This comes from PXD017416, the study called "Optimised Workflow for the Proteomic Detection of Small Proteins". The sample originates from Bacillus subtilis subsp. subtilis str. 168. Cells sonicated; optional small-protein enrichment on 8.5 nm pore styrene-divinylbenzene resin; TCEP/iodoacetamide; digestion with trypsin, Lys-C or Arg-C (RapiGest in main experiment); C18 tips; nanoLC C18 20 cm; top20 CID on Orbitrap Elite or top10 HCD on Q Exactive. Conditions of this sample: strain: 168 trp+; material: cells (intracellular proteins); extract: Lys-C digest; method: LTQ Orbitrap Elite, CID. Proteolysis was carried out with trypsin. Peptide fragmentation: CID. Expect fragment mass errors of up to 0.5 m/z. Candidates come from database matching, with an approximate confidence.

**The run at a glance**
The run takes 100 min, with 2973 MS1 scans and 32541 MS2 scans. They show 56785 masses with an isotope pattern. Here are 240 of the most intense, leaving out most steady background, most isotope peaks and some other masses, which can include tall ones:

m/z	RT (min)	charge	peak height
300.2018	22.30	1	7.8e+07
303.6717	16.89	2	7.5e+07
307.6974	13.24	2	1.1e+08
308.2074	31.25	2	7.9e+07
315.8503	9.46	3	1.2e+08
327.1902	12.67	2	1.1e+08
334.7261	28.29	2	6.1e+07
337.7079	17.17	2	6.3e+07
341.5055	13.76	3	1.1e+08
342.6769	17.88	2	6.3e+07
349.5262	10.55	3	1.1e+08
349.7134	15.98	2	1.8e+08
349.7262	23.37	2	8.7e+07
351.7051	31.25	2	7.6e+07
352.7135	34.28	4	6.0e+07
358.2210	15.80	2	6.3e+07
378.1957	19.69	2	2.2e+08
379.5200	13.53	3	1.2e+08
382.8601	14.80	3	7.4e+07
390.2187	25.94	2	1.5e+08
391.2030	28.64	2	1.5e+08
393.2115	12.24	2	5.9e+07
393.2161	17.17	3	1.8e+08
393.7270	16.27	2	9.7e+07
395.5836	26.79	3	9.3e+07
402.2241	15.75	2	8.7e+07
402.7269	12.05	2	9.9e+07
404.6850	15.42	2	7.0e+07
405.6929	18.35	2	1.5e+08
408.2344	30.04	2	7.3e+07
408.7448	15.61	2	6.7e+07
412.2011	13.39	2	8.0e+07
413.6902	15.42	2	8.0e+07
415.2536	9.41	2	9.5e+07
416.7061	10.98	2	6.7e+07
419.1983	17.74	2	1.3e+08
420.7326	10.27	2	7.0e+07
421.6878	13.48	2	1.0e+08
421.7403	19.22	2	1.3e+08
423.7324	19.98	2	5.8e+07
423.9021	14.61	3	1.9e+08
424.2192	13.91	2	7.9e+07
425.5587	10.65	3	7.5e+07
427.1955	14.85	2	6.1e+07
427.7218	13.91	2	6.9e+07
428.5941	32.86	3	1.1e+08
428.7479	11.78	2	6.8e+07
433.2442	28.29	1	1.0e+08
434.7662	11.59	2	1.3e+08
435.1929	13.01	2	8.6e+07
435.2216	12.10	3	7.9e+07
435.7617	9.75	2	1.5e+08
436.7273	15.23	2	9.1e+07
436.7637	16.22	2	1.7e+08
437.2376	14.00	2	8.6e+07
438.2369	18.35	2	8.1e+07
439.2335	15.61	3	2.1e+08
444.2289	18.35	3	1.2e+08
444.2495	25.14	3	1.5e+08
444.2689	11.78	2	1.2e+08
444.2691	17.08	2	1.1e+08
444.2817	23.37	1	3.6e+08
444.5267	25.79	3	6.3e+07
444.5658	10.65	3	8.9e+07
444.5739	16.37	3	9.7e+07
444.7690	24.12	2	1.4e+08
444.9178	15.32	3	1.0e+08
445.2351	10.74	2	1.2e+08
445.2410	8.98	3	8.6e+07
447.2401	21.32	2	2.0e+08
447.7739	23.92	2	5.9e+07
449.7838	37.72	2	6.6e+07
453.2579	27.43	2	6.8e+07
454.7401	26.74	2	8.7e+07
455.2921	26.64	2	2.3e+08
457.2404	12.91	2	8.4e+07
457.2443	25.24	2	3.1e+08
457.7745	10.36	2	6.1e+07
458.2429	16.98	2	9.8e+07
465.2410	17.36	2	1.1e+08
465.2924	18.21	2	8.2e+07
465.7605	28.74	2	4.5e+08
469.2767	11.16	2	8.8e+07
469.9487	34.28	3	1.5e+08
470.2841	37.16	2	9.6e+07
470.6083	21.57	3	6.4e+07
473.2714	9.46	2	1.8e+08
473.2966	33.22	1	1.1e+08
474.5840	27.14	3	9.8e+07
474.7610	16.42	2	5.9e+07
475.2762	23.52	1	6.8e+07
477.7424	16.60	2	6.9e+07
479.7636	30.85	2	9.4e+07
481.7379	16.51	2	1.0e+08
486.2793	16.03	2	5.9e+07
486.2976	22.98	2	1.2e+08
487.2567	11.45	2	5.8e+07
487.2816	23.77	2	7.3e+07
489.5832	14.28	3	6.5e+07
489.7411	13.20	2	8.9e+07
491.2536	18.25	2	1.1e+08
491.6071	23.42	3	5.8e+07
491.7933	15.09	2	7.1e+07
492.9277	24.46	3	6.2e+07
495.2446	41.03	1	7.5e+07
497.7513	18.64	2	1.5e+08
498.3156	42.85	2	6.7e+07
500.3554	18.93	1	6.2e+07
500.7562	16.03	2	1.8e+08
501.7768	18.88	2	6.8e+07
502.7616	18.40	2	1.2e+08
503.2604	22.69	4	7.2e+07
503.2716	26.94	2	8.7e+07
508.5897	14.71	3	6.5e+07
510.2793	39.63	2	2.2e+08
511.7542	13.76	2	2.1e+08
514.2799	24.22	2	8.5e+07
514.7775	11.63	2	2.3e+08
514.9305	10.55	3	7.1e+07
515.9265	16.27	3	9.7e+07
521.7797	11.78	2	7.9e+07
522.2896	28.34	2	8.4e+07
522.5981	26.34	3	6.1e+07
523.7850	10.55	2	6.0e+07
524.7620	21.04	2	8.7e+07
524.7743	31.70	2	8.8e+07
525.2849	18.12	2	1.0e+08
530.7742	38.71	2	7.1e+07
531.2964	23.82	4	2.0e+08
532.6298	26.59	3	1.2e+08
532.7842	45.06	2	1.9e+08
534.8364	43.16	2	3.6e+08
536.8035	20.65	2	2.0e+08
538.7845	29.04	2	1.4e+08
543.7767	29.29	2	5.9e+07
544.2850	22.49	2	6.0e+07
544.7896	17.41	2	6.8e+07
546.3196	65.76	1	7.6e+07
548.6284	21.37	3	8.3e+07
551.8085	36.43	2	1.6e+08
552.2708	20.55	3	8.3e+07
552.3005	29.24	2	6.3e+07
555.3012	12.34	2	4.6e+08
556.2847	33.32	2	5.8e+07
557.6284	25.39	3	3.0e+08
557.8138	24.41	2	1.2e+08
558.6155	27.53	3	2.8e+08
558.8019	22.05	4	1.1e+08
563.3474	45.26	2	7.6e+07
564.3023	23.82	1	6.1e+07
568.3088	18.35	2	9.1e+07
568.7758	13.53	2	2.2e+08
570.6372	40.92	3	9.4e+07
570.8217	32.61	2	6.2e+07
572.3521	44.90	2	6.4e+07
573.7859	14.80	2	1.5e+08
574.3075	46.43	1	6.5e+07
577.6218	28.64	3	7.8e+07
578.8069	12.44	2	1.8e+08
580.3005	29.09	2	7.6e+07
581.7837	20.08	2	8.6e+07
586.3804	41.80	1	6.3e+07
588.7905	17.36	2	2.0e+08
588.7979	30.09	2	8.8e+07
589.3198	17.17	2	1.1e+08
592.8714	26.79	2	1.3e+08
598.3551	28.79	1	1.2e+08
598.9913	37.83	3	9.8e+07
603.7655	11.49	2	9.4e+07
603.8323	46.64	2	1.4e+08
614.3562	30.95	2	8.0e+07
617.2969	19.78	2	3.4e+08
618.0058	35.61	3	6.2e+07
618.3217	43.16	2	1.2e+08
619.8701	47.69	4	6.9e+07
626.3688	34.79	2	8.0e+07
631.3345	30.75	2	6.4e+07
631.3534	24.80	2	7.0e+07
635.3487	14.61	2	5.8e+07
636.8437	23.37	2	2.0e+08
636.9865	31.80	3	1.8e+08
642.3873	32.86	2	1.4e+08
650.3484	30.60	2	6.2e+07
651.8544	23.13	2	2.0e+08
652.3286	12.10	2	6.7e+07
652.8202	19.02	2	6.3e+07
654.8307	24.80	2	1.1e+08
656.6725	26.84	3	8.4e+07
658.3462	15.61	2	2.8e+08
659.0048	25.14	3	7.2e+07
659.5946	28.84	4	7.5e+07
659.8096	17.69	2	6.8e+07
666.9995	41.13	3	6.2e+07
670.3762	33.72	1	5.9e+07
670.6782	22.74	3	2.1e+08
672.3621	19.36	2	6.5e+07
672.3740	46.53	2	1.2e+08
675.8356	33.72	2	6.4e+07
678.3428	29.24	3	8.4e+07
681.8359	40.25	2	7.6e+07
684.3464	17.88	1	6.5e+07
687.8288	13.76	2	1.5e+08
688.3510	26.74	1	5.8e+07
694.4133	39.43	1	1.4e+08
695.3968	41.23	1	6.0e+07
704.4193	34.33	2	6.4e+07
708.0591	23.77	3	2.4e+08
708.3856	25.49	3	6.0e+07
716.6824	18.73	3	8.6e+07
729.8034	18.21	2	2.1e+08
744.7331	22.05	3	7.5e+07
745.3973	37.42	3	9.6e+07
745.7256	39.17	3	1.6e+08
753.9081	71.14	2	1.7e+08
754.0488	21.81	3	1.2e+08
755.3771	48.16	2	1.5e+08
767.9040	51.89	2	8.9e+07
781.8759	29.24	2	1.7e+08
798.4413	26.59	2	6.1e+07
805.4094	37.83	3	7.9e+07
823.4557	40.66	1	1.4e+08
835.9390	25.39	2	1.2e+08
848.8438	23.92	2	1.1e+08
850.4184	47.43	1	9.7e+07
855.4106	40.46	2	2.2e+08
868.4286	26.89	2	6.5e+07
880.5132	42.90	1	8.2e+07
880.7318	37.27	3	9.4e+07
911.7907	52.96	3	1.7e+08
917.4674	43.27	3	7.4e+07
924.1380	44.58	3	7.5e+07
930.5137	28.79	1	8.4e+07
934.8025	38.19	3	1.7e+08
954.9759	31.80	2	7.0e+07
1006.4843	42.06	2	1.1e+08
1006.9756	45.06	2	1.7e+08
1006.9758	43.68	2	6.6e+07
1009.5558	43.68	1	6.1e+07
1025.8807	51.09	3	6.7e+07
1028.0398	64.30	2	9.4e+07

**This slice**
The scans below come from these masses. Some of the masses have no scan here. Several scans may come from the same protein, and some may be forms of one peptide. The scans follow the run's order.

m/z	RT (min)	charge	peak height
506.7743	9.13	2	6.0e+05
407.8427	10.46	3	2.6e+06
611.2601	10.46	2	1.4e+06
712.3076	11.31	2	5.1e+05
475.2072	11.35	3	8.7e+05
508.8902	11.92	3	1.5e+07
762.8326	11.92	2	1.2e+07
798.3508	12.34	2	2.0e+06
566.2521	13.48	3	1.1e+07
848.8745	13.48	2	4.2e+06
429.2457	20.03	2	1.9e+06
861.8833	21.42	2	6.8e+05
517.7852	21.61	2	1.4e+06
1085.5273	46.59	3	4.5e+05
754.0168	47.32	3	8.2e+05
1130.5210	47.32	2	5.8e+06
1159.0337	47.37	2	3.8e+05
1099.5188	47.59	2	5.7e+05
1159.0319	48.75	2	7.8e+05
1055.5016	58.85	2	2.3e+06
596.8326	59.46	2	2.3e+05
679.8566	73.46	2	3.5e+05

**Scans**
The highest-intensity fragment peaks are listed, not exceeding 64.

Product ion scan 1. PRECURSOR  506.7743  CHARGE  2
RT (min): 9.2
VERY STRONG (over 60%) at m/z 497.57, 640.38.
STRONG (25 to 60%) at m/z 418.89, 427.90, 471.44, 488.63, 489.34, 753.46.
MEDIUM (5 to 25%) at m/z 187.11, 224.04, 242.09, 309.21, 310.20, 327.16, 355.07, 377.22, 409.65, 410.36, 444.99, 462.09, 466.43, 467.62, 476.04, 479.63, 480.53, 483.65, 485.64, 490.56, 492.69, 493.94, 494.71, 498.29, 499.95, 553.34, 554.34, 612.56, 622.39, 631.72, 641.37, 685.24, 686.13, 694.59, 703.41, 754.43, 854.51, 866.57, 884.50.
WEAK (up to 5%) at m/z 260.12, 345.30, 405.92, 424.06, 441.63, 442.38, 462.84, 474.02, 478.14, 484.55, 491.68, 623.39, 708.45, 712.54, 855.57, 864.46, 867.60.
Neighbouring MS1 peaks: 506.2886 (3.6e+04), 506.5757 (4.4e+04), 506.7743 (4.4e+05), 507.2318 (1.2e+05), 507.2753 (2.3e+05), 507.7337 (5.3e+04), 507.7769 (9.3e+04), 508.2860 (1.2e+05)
Hits:
#1 ASTISSRYK (99%)
Assigned peaks:
* 242.09 = b(3)-H2O
* 260.12 = b(3)
* 310.20 = y(2)
* 377.22 = y(6)++
* 418.89 = y(7)-H2O++
* 427.90 = y(7)++
* 466.43 = y(3)
* 471.44 = y(8)++
* 497.57 = precursor-H2O++
* 553.34 = y(4)
* 554.34 = y(4) isotope
* 622.39 = y(5)-H2O
* 640.38 = y(5)
* 641.37 = y(5) isotope
* 703.41 = b(7)
* 753.46 = y(6)
* 754.43 = y(6) isotope
* 854.51 = y(7)
* 855.57 = y(7) isotope
* 866.57 = b(8)
* 867.60 = b(8) isotope

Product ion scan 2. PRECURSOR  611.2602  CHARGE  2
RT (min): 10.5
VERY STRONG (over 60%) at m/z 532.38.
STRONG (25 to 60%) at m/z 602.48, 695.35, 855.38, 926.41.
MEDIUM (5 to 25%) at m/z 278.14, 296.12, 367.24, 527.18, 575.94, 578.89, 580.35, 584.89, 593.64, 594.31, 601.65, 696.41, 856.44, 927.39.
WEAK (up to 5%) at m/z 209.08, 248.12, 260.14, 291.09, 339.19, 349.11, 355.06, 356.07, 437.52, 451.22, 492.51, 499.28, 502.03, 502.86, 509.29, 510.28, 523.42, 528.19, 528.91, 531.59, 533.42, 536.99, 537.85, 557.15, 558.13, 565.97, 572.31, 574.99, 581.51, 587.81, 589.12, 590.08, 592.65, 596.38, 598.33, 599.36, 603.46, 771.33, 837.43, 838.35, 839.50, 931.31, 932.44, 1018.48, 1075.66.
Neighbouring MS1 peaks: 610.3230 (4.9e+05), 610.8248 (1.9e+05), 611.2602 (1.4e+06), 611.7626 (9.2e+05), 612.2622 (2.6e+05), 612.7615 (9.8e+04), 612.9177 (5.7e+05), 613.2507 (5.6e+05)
Hits:
#1 ASHAC(+57.02)PFC(+57.02)SGK (99%)
Assigned peaks:
* 278.14 = b(3)-H2O
* 296.12 = b(3)
* 339.19 = a(4)
* 367.24 = b(4)
* 451.22 = y(4)
* 499.28 = a(5)
* 527.18 = b(5)
* 528.19 = b(5) isotope
* 532.38 = y(9)++
* 575.94 = y(10)++
* 580.35 = y(5)-H2O
* 596.38 = a(6)
* 598.33 = y(5)
* 599.36 = y(5) isotope
* 602.48 = precursor-H2O++
* 695.35 = y(6)
* 696.41 = y(6) isotope
* 771.33 = b(7)
* 838.35 = y(7)-NH3
* 839.50 = y(7)-NH3 isotope
* 855.38 = y(7)
* 856.44 = y(7) isotope
* 926.41 = y(8)
* 927.39 = y(8) isotope
* 931.31 = b(8)
* 932.44 = b(8) isotope

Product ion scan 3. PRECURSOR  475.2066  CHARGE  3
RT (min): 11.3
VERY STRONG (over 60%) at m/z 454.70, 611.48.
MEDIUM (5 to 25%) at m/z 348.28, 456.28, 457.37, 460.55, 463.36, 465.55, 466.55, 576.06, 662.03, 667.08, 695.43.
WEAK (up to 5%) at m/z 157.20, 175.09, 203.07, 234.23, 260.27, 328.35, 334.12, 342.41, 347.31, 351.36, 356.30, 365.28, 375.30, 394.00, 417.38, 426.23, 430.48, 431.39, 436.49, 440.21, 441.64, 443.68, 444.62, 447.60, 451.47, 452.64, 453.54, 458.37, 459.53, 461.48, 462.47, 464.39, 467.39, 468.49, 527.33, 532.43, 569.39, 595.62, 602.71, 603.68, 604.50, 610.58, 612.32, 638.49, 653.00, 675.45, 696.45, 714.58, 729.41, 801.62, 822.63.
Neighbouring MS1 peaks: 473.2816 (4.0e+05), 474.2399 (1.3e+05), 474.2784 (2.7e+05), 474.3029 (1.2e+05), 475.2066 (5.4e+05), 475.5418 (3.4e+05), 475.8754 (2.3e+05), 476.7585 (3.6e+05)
Hits:
#1 TTASHAC(+57.02)PFC(+57.02)SGK (99%)
Assigned peaks:
* 203.07 = b(2)
* 348.28 = y(6)++
* 365.28 = b(7)++
* 454.70 = y(8)-H2O++
* 532.43 = y(9)++
* 611.48 = y(11)++
* 662.03 = y(12)++
* 695.43 = y(6)
* 696.45 = y(6) isotope

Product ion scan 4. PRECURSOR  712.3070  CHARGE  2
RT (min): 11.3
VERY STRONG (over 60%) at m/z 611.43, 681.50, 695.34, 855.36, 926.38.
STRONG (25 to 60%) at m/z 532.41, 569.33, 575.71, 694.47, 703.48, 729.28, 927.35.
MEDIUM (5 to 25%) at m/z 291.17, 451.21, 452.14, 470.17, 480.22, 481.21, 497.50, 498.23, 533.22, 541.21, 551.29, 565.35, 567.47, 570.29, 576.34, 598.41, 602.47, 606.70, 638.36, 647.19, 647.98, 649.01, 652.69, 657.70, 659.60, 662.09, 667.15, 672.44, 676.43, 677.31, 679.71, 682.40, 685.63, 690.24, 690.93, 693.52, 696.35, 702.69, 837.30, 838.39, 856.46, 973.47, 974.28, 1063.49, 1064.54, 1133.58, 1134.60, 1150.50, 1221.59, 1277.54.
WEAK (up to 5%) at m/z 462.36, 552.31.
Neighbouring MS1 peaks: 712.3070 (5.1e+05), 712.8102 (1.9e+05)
Same neutral mass as scan 3, in a different charge state and at about the same time. The peaks in common include that scan's y(6), y(9)++, y(11)++ and y(12)++.
Hits:
#1 TTASHAC(+57.02)PFC(+57.02)SGK (99%)
Assigned peaks:
* 291.17 = y(3)
* 451.21 = y(4)
* 452.14 = y(4) isotope
* 470.17 = a(5)
* 480.22 = b(5)-H2O
* 498.23 = b(5)
* 532.41 = y(9)++
* 541.21 = a(6)
* 551.29 = b(6)-H2O
* 552.31 = b(6)-H2O isotope
* 569.33 = b(6)
* 570.29 = b(6) isotope
* 575.71 = y(10)++
* 598.41 = y(5)
* 602.47 = y(11)-H2O++
* 611.43 = y(11)++
* 662.09 = y(12)++
* 677.31 = y(6)-H2O
* 695.34 = y(6)
* 696.35 = y(6) isotope
* 703.48 = precursor-H2O++
* 729.28 = b(7)
* 837.30 = y(7)-H2O
* 838.39 = y(7)-NH3
* 855.36 = y(7)
* 856.46 = y(7) isotope
* 926.38 = y(8)
* 927.35 = y(8) isotope
* 973.47 = b(9)
* 974.28 = b(9) isotope
* 1063.49 = y(9)
* 1064.54 = y(9) isotope
* 1133.58 = b(10)
* 1134.60 = b(10) isotope
* 1150.50 = y(10)
* 1221.59 = y(11)
* 1277.54 = b(12)

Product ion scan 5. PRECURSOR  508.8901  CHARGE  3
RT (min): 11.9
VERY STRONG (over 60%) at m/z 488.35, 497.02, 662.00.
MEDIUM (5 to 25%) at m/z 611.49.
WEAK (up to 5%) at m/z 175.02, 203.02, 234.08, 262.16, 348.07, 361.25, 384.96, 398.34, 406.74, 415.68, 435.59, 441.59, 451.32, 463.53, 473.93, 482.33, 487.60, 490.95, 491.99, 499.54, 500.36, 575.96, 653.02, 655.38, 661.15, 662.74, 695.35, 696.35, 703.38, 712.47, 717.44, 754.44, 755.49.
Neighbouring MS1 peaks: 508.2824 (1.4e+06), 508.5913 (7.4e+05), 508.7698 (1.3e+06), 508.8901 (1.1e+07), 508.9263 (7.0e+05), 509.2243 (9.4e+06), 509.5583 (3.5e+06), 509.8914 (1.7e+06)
Compared with scan 4, this peptide measures about 101.05 Da heavier. Recurring here: scan 4's y(6), y(11)++ and y(12)++.
Hits:
#1 TTTASHAC(+57.02)PFC(+57.02)SGK (99%)
Assigned peaks:
* 203.02 = b(2)
* 611.49 = y(11)++
* 662.00 = y(12)++
* 695.35 = y(6)
* 696.35 = y(6) isotope
* 712.47 = y(13)++

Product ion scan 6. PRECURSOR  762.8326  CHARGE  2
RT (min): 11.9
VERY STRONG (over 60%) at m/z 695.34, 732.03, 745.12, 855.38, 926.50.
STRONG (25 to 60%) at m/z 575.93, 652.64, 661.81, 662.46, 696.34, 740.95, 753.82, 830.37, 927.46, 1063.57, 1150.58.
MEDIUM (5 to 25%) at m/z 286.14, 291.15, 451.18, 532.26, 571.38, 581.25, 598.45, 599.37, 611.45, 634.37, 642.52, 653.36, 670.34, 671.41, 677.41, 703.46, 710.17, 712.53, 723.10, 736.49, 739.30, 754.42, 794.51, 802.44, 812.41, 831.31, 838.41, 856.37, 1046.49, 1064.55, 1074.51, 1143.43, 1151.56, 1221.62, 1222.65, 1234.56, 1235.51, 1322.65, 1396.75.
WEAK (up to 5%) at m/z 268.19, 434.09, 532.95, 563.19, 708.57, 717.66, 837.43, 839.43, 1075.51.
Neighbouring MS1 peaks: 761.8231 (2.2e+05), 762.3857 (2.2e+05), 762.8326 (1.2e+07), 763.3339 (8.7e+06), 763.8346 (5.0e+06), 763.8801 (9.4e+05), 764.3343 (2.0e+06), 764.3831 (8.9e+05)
Same neutral mass as scan 5, at another charge and at about the same time. The peaks in common include scan 5's y(6), y(11)++, y(12)++ and y(13)++.
Hits:
#1 TTTASHAC(+57.02)PFC(+57.02)SGK (99%)
Assigned peaks:
* 286.14 = b(3)-H2O
* 291.15 = y(3)
* 451.18 = y(4)
* 532.26 = y(9)++
* 571.38 = a(6)
* 575.93 = y(10)++
* 581.25 = b(6)-H2O or y(5)-NH3
* 598.45 = y(5)
* 599.37 = b(6)
* 611.45 = y(11)++
* 661.81 = y(12)++
* 670.34 = b(7)
* 671.41 = b(7) isotope
* 677.41 = y(6)-H2O
* 695.34 = y(6)
* 696.34 = y(6) isotope
* 703.46 = y(13)-H2O++
* 712.53 = y(13)++
* 753.82 = precursor-H2O++
* 812.41 = b(8)-H2O
* 830.37 = b(8)
* 831.31 = b(8) isotope
* 837.43 = y(7)-H2O
* 838.41 = y(7)-NH3
* 839.43 = y(7)-NH3 isotope
* 855.38 = y(7)
* 856.37 = y(7) isotope
* 926.50 = y(8)
* 927.46 = b(9)
* 1063.57 = y(9)
* 1064.55 = y(9) isotope
* 1074.51 = b(10)
* 1075.51 = b(10) isotope
* 1150.58 = y(10)
* 1151.56 = y(10) isotope
* 1221.62 = y(11)
* 1222.65 = y(11) isotope
* 1234.56 = b(11)
* 1235.51 = b(11) isotope
* 1322.65 = y(12)

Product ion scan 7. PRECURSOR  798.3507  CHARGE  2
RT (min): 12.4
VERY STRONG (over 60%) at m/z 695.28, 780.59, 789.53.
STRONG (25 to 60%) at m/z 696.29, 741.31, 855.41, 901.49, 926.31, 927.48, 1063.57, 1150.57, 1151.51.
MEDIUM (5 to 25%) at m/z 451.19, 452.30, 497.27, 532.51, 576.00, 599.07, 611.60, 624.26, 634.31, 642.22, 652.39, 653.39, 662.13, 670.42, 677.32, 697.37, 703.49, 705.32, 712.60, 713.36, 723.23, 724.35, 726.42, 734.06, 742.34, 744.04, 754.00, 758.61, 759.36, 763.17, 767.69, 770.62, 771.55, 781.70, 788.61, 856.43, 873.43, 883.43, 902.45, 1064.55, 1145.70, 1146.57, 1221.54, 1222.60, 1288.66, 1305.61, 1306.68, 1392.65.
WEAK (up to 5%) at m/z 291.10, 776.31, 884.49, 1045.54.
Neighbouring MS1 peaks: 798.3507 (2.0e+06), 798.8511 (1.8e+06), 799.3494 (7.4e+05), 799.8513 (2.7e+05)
Against scan 6, this peptide measures about 71.04 Da heavier. The peaks in common include that scan's y(9), y(9)++, y(10), y(10)++, y(11), y(11)++, y(12)++ and y(13)++. Moved by the same mass: that scan's b(6) to 670.42 (b(7) here), b(7) to 741.31 (b(8) here), b(8) to 901.49 (b(9) here), b(10) to 1145.70 (b(11) here), b(11) to 1305.61 (b(12) here).
Hits:
#1 ATTTASHAC(+57.02)PFC(+57.02)SGK (99%)
Assigned peaks:
* 291.10 = y(3)
* 451.19 = y(4)
* 532.51 = y(9)++
* 576.00 = y(10)++
* 611.60 = y(11)++
* 652.39 = b(7)-H2O
* 653.39 = b(7)-H2O isotope
* 662.13 = y(12)++
* 670.42 = b(7)
* 677.32 = y(6)-H2O
* 695.28 = y(6)
* 696.29 = y(6) isotope
* 703.49 = y(13)-H2O++
* 712.60 = y(13)++
* 741.31 = b(8)
* 742.34 = b(8) isotope
* 754.00 = y(14)-H2O++
* 763.17 = y(14)++
* 789.53 = precursor-H2O++
* 855.41 = y(7)
* 856.43 = y(7) isotope
* 873.43 = a(9)
* 883.43 = b(9)-H2O
* 884.49 = b(9)-H2O isotope
* 901.49 = b(9)
* 902.45 = b(9) isotope
* 926.31 = y(8)
* 927.48 = y(8) isotope
* 1045.54 = y(9)-H2O
* 1063.57 = y(9)
* 1064.55 = y(9) isotope
* 1145.70 = b(11)
* 1146.57 = b(11) isotope
* 1150.57 = y(10)
* 1151.51 = y(10) isotope
* 1221.54 = y(11)
* 1222.60 = y(11) isotope
* 1305.61 = b(12)
* 1306.68 = b(12) isotope
* 1392.65 = b(13)

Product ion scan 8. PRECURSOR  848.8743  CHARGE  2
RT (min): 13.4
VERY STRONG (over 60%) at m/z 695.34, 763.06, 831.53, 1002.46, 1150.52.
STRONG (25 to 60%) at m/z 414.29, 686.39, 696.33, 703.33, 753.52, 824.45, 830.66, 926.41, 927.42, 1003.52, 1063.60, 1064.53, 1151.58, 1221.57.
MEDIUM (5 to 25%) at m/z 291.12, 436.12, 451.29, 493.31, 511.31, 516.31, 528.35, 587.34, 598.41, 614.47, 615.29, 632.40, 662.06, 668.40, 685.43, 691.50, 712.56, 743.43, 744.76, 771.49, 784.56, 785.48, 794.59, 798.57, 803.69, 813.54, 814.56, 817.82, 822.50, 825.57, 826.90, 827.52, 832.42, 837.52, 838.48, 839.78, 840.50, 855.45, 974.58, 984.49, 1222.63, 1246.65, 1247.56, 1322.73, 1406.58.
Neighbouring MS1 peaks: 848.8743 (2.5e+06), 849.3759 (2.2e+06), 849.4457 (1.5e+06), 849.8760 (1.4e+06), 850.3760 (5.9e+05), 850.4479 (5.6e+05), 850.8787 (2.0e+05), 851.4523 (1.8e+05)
Relative to scan 7, this peptide measures about 101.05 Da heavier. Recurring here: that scan's y(7), y(8), y(9), y(10), y(11), y(12)++, y(13)++ and y(14)++. Shifted by that mass: scan 7's b(7) to 771.49 (b(8) here), b(9) to 1002.46 (b(10) here), b(11) to 1246.65 (b(12) here), b(12) to 1406.58 (b(13) here).
Hits:
#1 TATTTASHAC(+57.02)PFC(+57.02)SGK (99%)
Assigned peaks:
* 291.12 = y(3)
* 451.29 = y(4)
* 598.41 = y(5)
* 662.06 = y(12)++
* 695.34 = y(6)
* 696.33 = y(6) isotope
* 712.56 = y(13)++
* 743.43 = a(8)
* 763.06 = y(14)++
* 771.49 = b(8)
* 798.57 = y(15)++
* 824.45 = b(9)-H2O
* 825.57 = b(9)-H2O isotope
* 839.78 = precursor-H2O++
* 855.45 = y(7)
* 926.41 = y(8)
* 927.42 = y(8) isotope
* 974.58 = a(10)
* 984.49 = b(10)-H2O
* 1002.46 = b(10)
* 1003.52 = b(10) isotope
* 1063.60 = y(9)
* 1064.53 = y(9) isotope
* 1150.52 = y(10)
* 1151.58 = y(10) isotope
* 1221.57 = y(11)
* 1222.63 = y(11) isotope
* 1246.65 = b(12)
* 1247.56 = b(12) isotope
* 1322.73 = y(12)
* 1406.58 = b(13)

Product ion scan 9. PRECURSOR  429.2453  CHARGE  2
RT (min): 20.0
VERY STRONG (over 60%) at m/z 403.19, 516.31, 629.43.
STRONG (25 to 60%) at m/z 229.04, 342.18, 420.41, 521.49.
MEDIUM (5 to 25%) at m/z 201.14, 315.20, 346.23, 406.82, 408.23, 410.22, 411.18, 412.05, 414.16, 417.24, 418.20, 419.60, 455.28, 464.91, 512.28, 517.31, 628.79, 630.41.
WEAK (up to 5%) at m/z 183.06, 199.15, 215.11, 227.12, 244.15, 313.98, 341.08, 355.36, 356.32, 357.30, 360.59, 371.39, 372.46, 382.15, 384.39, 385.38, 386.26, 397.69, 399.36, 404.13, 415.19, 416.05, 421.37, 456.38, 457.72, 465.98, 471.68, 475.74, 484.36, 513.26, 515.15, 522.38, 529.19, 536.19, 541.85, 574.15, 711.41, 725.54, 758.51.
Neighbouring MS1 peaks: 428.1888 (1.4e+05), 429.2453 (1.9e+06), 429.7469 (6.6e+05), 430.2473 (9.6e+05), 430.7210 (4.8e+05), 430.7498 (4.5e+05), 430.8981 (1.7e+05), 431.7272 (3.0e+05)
Hits:
#1 VEIIGGNR (99%)
Assigned peaks:
* 201.14 = a(2)
* 229.04 = b(2)
* 315.20 = y(6)++
* 342.18 = b(3)
* 346.23 = y(3)
* 403.19 = y(4)
* 404.13 = y(4) isotope
* 420.41 = precursor-H2O++
* 455.28 = b(4)
* 456.38 = b(4) isotope
* 512.28 = b(5)
* 516.31 = y(5)
* 517.31 = y(5) isotope
* 629.43 = y(6)
* 630.41 = y(6) isotope

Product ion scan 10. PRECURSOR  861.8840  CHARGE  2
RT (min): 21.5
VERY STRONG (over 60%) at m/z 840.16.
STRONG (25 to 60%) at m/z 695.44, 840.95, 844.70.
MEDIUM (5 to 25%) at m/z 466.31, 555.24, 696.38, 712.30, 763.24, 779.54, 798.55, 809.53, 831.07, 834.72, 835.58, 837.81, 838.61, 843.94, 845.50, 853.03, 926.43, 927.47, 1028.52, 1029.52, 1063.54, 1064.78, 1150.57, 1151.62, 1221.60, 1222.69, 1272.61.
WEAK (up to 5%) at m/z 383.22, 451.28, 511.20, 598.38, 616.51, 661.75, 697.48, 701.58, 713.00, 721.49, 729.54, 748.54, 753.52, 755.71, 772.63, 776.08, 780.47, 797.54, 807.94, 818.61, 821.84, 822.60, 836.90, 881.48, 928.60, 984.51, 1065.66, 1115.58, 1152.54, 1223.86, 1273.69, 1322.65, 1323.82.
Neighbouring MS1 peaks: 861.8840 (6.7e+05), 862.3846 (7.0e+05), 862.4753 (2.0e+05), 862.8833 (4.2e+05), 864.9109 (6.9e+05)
Compared with scan 8, the neutral mass is about 26.02 Da heavier. The peaks in common include that scan's y(6), y(8), y(9), y(10), y(11), y(12), y(14)++ and y(15)++. Moved by the same mass: that scan's b(8) to 797.54, b(10) to 1028.52, b(12) to 1272.61.
Hits:
#1 (+26.02)-TATTTASHAC(+57.02)PFC(+57.02)SGK (85%)
#2 something unlisted (15%)
Assigned peaks:
* 383.22 = b(4)-H2O
* 451.28 = y(4)
* 598.38 = y(5)
* 695.44 = y(6)
* 696.38 = y(6) isotope
* 763.24 = y(14)++
* 779.54 = b(8)-H2O
* 780.47 = b(8)-H2O isotope
* 797.54 = b(8)
* 798.55 = y(15)++
* 853.03 = precursor-H2O++
* 926.43 = y(8)
* 927.47 = y(8) isotope
* 1028.52 = b(10)
* 1029.52 = b(10) isotope
* 1063.54 = y(9)
* 1150.57 = y(10)
* 1151.62 = y(10) isotope
* 1221.60 = y(11)
* 1222.69 = y(11) isotope
* 1272.61 = b(12)
* 1273.69 = b(12) isotope
* 1322.65 = y(12)
* 1323.82 = y(12) isotope

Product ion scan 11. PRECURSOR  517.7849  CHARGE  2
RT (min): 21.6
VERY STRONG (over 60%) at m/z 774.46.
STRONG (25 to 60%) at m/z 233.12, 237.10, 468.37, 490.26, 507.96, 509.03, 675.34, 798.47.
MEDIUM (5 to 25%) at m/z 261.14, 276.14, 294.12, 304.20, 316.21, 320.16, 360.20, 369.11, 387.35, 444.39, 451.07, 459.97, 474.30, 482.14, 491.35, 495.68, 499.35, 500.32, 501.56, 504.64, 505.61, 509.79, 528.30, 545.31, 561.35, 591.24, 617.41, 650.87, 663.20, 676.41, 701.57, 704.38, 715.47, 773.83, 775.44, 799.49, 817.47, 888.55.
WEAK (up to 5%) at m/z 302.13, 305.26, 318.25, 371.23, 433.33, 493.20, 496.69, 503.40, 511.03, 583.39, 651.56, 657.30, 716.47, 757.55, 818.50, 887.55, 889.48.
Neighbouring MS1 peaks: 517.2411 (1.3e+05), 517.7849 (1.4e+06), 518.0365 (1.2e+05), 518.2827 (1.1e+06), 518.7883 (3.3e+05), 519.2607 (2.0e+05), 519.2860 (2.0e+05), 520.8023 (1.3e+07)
Hits:
#1 FIVNAGGASAK (99%)
Assigned peaks:
* 233.12 = a(2)
* 261.14 = b(2)
* 360.20 = b(3)
* 433.33 = y(5)
* 444.39 = y(10)++
* 474.30 = b(4)
* 490.26 = y(6)
* 491.35 = y(6) isotope
* 528.30 = b(5)-NH3
* 545.31 = b(5)
* 561.35 = y(7)
* 657.30 = y(8)-H2O
* 675.34 = y(8)
* 676.41 = y(8) isotope
* 774.46 = y(9)
* 775.44 = y(9) isotope
* 817.47 = b(9)
* 818.50 = b(9) isotope
* 887.55 = y(10)
* 888.55 = b(10)
* 889.48 = b(10) isotope

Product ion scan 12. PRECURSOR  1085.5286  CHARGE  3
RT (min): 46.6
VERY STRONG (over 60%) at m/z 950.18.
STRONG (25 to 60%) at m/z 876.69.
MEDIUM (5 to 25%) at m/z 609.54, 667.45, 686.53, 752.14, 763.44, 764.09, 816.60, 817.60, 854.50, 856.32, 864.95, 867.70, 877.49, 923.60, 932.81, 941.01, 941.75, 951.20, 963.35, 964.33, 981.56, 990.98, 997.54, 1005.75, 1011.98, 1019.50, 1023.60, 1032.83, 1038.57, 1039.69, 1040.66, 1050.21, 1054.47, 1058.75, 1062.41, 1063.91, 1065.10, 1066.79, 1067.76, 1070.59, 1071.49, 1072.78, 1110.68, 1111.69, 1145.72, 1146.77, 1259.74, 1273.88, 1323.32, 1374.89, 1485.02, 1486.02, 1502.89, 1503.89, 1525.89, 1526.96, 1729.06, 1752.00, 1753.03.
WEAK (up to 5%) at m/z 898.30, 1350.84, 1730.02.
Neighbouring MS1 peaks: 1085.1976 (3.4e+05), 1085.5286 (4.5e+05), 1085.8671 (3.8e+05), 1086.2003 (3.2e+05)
Hits:
#1 QRGPIDGSWIYTQPEPYNIN(+0.98)GETVQVYK with an M+1 precursor (55%)
#2 QRGPIDGSWIYTQPEPYN(+0.98)IN(+0.98)GETVQVYK (15%)
#3 QRGPIDGSWIYTQ(+0.98)PEPYNIN(+0.98)GETVQVYK (10%)
#4 something unlisted (20%)
Assigned peaks, taking the likeliest candidate:
* 667.45 = b(6)
* 752.14 = b(13)++
* 763.44 = y(13)++
* 864.95 = b(15)++
* 867.70 = y(15)-H2O++
* 876.69 = y(15)++
* 923.60 = y(8)
* 997.54 = b(9)
* 1038.57 = y(9)
* 1039.69 = y(9) isotope
* 1072.78 = y(18)++
* 1110.68 = b(10)
* 1273.88 = b(11)
* 1374.89 = b(12)
* 1502.89 = b(13)
* 1503.89 = b(13) isotope
* 1525.89 = y(13)
* 1526.96 = y(13) isotope
* 1729.06 = b(15)
* 1730.02 = b(15) isotope
* 1752.00 = y(15)
* 1753.03 = y(15) isotope

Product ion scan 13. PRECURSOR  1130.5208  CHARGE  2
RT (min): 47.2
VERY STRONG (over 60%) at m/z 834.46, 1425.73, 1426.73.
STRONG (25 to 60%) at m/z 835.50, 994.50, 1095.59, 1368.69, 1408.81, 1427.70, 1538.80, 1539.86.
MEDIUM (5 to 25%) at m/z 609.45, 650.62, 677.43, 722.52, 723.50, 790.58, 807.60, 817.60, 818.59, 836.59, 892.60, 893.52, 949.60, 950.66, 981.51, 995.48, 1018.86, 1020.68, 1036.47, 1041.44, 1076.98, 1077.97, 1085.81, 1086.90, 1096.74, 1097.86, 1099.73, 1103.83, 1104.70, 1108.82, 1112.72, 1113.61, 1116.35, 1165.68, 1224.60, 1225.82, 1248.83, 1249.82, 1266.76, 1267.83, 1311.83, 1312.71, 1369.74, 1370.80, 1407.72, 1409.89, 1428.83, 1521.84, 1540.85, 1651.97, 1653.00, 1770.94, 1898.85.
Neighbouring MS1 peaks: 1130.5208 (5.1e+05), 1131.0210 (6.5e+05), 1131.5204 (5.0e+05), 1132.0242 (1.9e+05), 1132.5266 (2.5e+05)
Hits:
#1 GYFQLILGGSETC(+57.02)PSC(+57.02)QGTGK (99%)
Assigned peaks:
* 609.45 = b(5)
* 722.52 = b(6)
* 723.50 = b(6) isotope
* 807.60 = a(7)
* 817.60 = b(7)-H2O
* 818.59 = b(7)-NH3
* 834.46 = y(8)
* 892.60 = b(8)
* 893.52 = b(8) isotope
* 949.60 = b(9)
* 950.66 = b(9) isotope
* 994.50 = y(9)
* 995.48 = y(9) isotope
* 1020.68 = y(19)++
* 1095.59 = y(10)
* 1096.74 = y(10) isotope
* 1165.68 = b(11)
* 1224.60 = y(11)
* 1248.83 = b(12)-H2O
* 1266.76 = b(12)
* 1267.83 = b(12) isotope
* 1311.83 = y(12)
* 1312.71 = y(12) isotope
* 1368.69 = y(13)
* 1369.74 = y(13) isotope
* 1407.72 = y(14)-H2O
* 1408.81 = b(13)-H2O
* 1409.89 = b(13)-H2O isotope
* 1425.73 = y(14)
* 1521.84 = y(15)-NH3
* 1538.80 = y(15)
* 1539.86 = y(15) isotope
* 1651.97 = y(16)
* 1653.00 = y(16) isotope
* 1770.94 = b(16)
* 1898.85 = b(17)

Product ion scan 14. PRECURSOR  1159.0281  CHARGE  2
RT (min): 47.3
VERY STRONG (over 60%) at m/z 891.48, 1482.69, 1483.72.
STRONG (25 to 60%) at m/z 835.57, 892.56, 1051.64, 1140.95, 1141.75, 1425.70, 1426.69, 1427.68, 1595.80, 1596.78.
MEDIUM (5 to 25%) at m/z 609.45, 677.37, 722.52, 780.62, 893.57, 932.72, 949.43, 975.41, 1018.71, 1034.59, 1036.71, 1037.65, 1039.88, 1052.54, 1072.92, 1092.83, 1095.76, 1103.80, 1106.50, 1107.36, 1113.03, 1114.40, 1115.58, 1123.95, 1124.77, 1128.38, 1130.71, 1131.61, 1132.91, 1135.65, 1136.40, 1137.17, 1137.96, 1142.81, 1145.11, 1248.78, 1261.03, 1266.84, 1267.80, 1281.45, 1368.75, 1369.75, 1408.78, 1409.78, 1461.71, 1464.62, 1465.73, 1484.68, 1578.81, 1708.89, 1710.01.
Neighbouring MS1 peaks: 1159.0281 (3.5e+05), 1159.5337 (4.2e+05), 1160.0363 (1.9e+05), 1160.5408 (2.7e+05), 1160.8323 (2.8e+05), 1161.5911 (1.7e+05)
Hits: none found

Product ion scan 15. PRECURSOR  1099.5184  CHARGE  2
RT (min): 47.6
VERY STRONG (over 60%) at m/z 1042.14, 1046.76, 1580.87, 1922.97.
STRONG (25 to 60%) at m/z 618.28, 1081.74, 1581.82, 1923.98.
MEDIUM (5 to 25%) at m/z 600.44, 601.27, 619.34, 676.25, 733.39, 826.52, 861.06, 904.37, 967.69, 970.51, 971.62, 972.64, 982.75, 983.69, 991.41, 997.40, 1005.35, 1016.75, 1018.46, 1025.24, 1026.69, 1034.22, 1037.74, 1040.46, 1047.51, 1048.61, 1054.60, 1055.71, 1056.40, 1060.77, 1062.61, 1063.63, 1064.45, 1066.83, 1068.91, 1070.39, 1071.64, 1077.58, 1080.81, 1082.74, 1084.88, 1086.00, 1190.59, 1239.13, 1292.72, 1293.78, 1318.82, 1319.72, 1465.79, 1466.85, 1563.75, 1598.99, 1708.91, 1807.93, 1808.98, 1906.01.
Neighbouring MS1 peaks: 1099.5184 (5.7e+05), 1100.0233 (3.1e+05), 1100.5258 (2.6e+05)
Hits:
#1 DTNFSELVRQQFDQVDEK (99%)
Assigned peaks:
* 600.44 = y(5)-H2O
* 601.27 = y(5)-NH3
* 618.28 = y(5)
* 619.34 = y(5) isotope
* 676.25 = b(6)-H2O
* 733.39 = y(6)
* 861.06 = y(14)++
* 982.75 = y(16)-H2O++
* 991.41 = y(8)-NH3 or y(16)++
* 1026.69 = b(17)++
* 1042.14 = y(17)++
* 1062.61 = b(9)
* 1190.59 = b(10)
* 1292.72 = y(10)
* 1293.78 = y(10) isotope
* 1318.82 = b(11)
* 1319.72 = b(11) isotope
* 1465.79 = b(12)
* 1466.85 = b(12) isotope
* 1563.75 = b(13)-NH3
* 1580.87 = b(13)
* 1581.82 = b(13) isotope
* 1708.91 = b(14)
* 1807.93 = b(15)
* 1808.98 = b(15) isotope
* 1906.01 = b(16)-NH3
* 1922.97 = b(16)
* 1923.98 = b(16) isotope

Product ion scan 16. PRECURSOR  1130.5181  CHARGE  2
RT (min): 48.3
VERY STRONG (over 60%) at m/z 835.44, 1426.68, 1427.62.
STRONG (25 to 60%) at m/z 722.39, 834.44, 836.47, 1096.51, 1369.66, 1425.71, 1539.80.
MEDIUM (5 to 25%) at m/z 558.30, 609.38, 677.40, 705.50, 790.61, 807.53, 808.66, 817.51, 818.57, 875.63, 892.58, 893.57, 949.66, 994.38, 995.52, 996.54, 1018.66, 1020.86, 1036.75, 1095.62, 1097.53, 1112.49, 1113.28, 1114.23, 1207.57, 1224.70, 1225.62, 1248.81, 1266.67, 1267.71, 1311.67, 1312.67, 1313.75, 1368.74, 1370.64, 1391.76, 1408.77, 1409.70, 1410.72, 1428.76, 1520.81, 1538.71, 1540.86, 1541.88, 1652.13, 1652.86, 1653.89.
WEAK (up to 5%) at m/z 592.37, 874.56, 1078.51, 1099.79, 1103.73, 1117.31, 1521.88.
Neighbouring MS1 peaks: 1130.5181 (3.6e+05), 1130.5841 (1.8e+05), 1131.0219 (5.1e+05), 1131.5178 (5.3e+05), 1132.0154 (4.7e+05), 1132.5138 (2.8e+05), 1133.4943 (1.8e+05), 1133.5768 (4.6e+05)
Same precursor as scan 13. Recurring here: that scan's y(8), y(9), y(10), y(11), y(12), y(13), y(14) and y(15).
Hits:
#1 GYFQLILGGSETC(+57.02)PSC(+57.02)QGTGK (99%)
Assigned peaks:
* 592.37 = b(5)-NH3
* 609.38 = b(5)
* 705.50 = b(6)-NH3
* 722.39 = b(6)
* 807.53 = a(7)
* 834.44 = y(8)
* 835.44 = b(7)
* 836.47 = b(7) isotope
* 874.56 = b(8)-H2O
* 875.63 = b(8)-NH3
* 892.58 = b(8)
* 893.57 = b(8) isotope
* 949.66 = b(9)
* 994.38 = y(9)
* 1018.66 = b(10)-H2O
* 1036.75 = b(10)
* 1078.51 = y(10)-NH3
* 1095.62 = y(10)
* 1207.57 = y(11)-NH3
* 1224.70 = y(11)
* 1248.81 = b(12)-H2O
* 1266.67 = b(12)
* 1267.71 = b(12) isotope
* 1311.67 = y(12)
* 1368.74 = y(13)
* 1408.77 = b(13)-H2O
* 1425.71 = y(14)
* 1426.68 = b(13)
* 1427.62 = b(13) isotope
* 1520.81 = y(15)-H2O
* 1521.88 = y(15)-H2O isotope
* 1538.71 = y(15)

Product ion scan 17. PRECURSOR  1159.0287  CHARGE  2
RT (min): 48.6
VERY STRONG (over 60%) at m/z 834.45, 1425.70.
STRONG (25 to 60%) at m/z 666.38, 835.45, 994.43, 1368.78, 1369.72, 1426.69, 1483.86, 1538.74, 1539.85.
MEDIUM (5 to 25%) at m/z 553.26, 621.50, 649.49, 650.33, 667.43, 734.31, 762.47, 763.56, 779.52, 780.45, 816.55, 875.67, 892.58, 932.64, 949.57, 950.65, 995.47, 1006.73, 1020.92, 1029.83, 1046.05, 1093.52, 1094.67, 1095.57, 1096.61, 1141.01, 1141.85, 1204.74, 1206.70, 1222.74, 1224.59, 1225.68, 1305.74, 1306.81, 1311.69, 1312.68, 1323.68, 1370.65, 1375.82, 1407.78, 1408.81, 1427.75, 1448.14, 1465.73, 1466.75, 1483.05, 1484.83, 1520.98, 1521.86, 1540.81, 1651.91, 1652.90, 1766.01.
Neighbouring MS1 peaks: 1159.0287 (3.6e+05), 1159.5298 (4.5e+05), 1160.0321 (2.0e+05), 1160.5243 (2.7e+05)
Against scan 13, the neutral mass is about 57.02 Da heavier. The peaks in common include that scan's y(10), y(11), y(12), y(13), y(14), y(15), y(16) and y(19)++. Moved by the same mass: that scan's b(5) to 666.38, b(6) to 779.52, b(8) to 949.57, b(9) to 1006.73, b(11) to 1222.74.
Hits:
#1 (+57.02)-GYFQLILGGSETC(+57.02)PSC(+57.02)QGTGK (60%)
#2 something unlisted (40%)
Assigned peaks:
* 553.26 = b(4)
* 649.49 = b(5)-NH3
* 666.38 = b(5)
* 667.43 = b(5) isotope
* 762.47 = b(6)-NH3
* 763.56 = b(6)-NH3 isotope
* 779.52 = b(6)
* 780.45 = b(6) isotope
* 816.55 = y(8)-H2O
* 834.45 = y(8)
* 835.45 = y(8) isotope
* 875.67 = b(7)-NH3
* 892.58 = b(7)
* 932.64 = b(8)-NH3
* 949.57 = b(8)
* 950.65 = b(8) isotope
* 994.43 = y(9)
* 995.47 = y(9) isotope
* 1006.73 = b(9)
* 1020.92 = y(19)++
* 1095.57 = y(10)
* 1096.61 = y(10) isotope
* 1204.74 = b(11)-H2O
* 1206.70 = y(11)-H2O
* 1222.74 = b(11)
* 1224.59 = y(11)
* 1225.68 = y(11) isotope
* 1305.74 = b(12)-H2O
* 1311.69 = y(12)
* 1312.68 = y(12) isotope
* 1323.68 = b(12)
* 1368.78 = y(13)
* 1369.72 = y(13) isotope
* 1425.70 = y(14)
* 1426.69 = y(14) isotope
* 1465.73 = b(13)-H2O
* 1483.86 = b(13)
* 1484.83 = b(13) isotope
* 1521.86 = y(15)-NH3
* 1538.74 = y(15)
* 1539.85 = y(15) isotope
* 1651.91 = y(16)
* 1652.90 = y(16) isotope

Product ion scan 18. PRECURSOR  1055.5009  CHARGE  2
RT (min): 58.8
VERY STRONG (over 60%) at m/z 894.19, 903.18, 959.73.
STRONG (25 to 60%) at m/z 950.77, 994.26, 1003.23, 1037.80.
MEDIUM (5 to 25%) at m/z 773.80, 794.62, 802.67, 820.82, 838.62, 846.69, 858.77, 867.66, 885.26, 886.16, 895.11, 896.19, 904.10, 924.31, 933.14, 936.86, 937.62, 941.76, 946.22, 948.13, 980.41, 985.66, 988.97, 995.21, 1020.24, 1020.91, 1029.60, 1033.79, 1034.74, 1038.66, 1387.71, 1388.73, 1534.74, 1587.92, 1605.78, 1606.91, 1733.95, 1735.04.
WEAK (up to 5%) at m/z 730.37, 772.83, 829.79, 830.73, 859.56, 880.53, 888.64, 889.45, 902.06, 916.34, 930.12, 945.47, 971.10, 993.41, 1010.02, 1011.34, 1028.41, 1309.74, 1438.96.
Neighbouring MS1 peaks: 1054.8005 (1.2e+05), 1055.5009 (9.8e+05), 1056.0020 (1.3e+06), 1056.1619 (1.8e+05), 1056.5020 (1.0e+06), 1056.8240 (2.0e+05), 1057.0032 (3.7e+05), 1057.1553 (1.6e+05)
Hits:
#1 EIESTLQDEADRFAQALSS (99%)
Assigned peaks:
* 867.66 = b(15)++
* 894.19 = b(16)-H2O++
* 903.18 = b(16)++
* 916.34 = b(8)
* 959.73 = b(17)++
* 994.26 = y(9)
* 995.21 = y(9) isotope
* 1003.23 = b(18)++
* 1028.41 = b(9)-NH3
* 1309.74 = y(12)
* 1387.71 = b(12)
* 1388.73 = b(12) isotope
* 1534.74 = b(13)
* 1605.78 = b(14)
* 1606.91 = b(14) isotope
* 1733.95 = b(15)
* 1735.04 = b(15) isotope

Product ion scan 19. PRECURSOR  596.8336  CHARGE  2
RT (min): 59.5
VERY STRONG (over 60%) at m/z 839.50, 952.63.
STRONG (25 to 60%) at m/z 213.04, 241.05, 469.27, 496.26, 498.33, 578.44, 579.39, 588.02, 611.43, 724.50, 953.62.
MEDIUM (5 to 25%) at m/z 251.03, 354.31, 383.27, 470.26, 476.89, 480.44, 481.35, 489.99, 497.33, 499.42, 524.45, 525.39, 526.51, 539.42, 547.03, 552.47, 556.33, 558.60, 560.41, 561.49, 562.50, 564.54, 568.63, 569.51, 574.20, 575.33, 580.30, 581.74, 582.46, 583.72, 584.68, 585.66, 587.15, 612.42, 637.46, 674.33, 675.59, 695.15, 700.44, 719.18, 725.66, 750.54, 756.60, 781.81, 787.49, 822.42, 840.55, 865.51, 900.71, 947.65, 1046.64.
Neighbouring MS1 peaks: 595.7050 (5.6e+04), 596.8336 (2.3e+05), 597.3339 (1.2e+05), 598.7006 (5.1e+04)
Hits:
#1 (+26.02)-DVLDLIDHVK (75%)
#2 something unlisted (25%)
Assigned peaks:
* 213.04 = a(2)
* 241.05 = b(2)
* 354.31 = b(3)
* 383.27 = y(3)
* 469.27 = b(4)
* 470.26 = b(4) isotope
* 476.89 = y(8)++
* 481.35 = y(4)-NH3
* 498.33 = y(4)
* 499.42 = y(4) isotope
* 526.51 = y(9)++
* 582.46 = b(5)
* 588.02 = precursor-H2O++
* 611.43 = y(5)
* 612.42 = y(5) isotope
* 724.50 = y(6)
* 725.66 = y(6) isotope
* 822.42 = y(7)-NH3
* 839.50 = y(7)
* 840.55 = y(7) isotope
* 947.65 = b(8)
* 952.63 = y(8)
* 953.62 = y(8) isotope
* 1046.64 = b(9)

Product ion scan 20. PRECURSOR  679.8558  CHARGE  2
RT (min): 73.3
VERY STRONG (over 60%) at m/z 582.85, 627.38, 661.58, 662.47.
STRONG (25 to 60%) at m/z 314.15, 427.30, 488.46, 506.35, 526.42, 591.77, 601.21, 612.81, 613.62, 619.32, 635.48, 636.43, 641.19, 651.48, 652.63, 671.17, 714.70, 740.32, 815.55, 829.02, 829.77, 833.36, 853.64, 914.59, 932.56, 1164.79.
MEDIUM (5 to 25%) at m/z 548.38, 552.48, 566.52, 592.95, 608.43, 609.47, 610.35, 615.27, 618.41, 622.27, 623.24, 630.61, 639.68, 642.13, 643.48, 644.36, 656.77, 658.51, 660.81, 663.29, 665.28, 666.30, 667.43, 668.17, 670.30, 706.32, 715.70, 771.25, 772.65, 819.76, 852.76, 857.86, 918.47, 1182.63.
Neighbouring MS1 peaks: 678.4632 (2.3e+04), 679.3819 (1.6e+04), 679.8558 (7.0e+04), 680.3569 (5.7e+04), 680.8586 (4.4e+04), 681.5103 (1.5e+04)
Hits:
#1 (+26.02)-TGEIVDVIDTIAS (90%)
Assigned peaks:
* 314.15 = b(3)
* 427.30 = b(4)
* 506.35 = y(5)
* 526.42 = b(5)
* 619.32 = y(6)
* 623.24 = b(6)-H2O
* 641.19 = b(6)
* 642.13 = b(6) isotope
* 671.17 = precursor-H2O++
* 740.32 = b(7)
* 833.36 = y(8)
* 853.64 = b(8)
* 932.56 = y(9)
* 1182.63 = b(11)

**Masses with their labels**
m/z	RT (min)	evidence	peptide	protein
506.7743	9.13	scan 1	ASTISSRYK	yccF
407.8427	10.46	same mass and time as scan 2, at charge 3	ASHAC(+57.02)PFC(+57.02)SGK	yuiA
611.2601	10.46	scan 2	ASHAC(+57.02)PFC(+57.02)SGK	yuiA
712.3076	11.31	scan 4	TTASHAC(+57.02)PFC(+57.02)SGK	yuiA
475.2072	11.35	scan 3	TTASHAC(+57.02)PFC(+57.02)SGK	yuiA
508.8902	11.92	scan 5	TTTASHAC(+57.02)PFC(+57.02)SGK	yuiA
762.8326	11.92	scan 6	TTTASHAC(+57.02)PFC(+57.02)SGK	yuiA
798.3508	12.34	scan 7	ATTTASHAC(+57.02)PFC(+57.02)SGK	yuiA
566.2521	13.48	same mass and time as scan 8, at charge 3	TATTTASHAC(+57.02)PFC(+57.02)SGK	yuiA
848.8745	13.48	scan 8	TATTTASHAC(+57.02)PFC(+57.02)SGK	yuiA
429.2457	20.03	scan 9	VEIIGGNR	murB
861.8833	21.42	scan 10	(+26.02)-TATTTASHAC(+57.02)PFC(+57.02)SGK	yuiA
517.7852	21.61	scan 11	FIVNAGGASAK	murB
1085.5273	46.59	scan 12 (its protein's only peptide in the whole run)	QRGPIDGSWIYTQPEPYNIN(+0.98)GETVQVYK with an M+1 precursor (uncertain)	ytzB, if the peptide is right (rests on one peptide)
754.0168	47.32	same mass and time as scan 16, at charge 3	GYFQLILGGSETC(+57.02)PSC(+57.02)QGTGK	yuiA
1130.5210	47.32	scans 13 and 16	GYFQLILGGSETC(+57.02)PSC(+57.02)QGTGK	yuiA
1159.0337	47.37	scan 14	unknown	-
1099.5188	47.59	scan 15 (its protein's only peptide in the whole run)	DTNFSELVRQQFDQVDEK	flhP (rests on one peptide)
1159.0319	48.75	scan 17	(+57.02)-GYFQLILGGSETC(+57.02)PSC(+57.02)QGTGK (uncertain)	yuiA, if the peptide is right
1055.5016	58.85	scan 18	EIESTLQDEADRFAQALSS	yccF
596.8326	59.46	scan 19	(+26.02)-DVLDLIDHVK (uncertain)	murB, if the peptide is right
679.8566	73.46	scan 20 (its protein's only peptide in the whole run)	(+26.02)-TGEIVDVIDTIAS	ytzB (rests on one peptide)

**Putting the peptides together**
- Scans 1 and 18: 2 peptides of Uncharacterized protein YccF (yccF, O34478). These scans cover residues 331-358 of its 358 residues.
- Scans 2, 3, 4, 5, 6, 7, 8, 10, 13 and 16: 6 peptides of Uncharacterized protein YuiA (yuiA, O32110). These scans cover residues 3-39 of its 47 residues. Scan 17 may belong here too.
- Scans 9 and 11: 2 peptides of UDP-N-acetylenolpyruvoylglucosamine reductase (murB, P18579). These scans cover residues 261-271 and 296-303 of its 303 residues. Scan 19 may belong here too.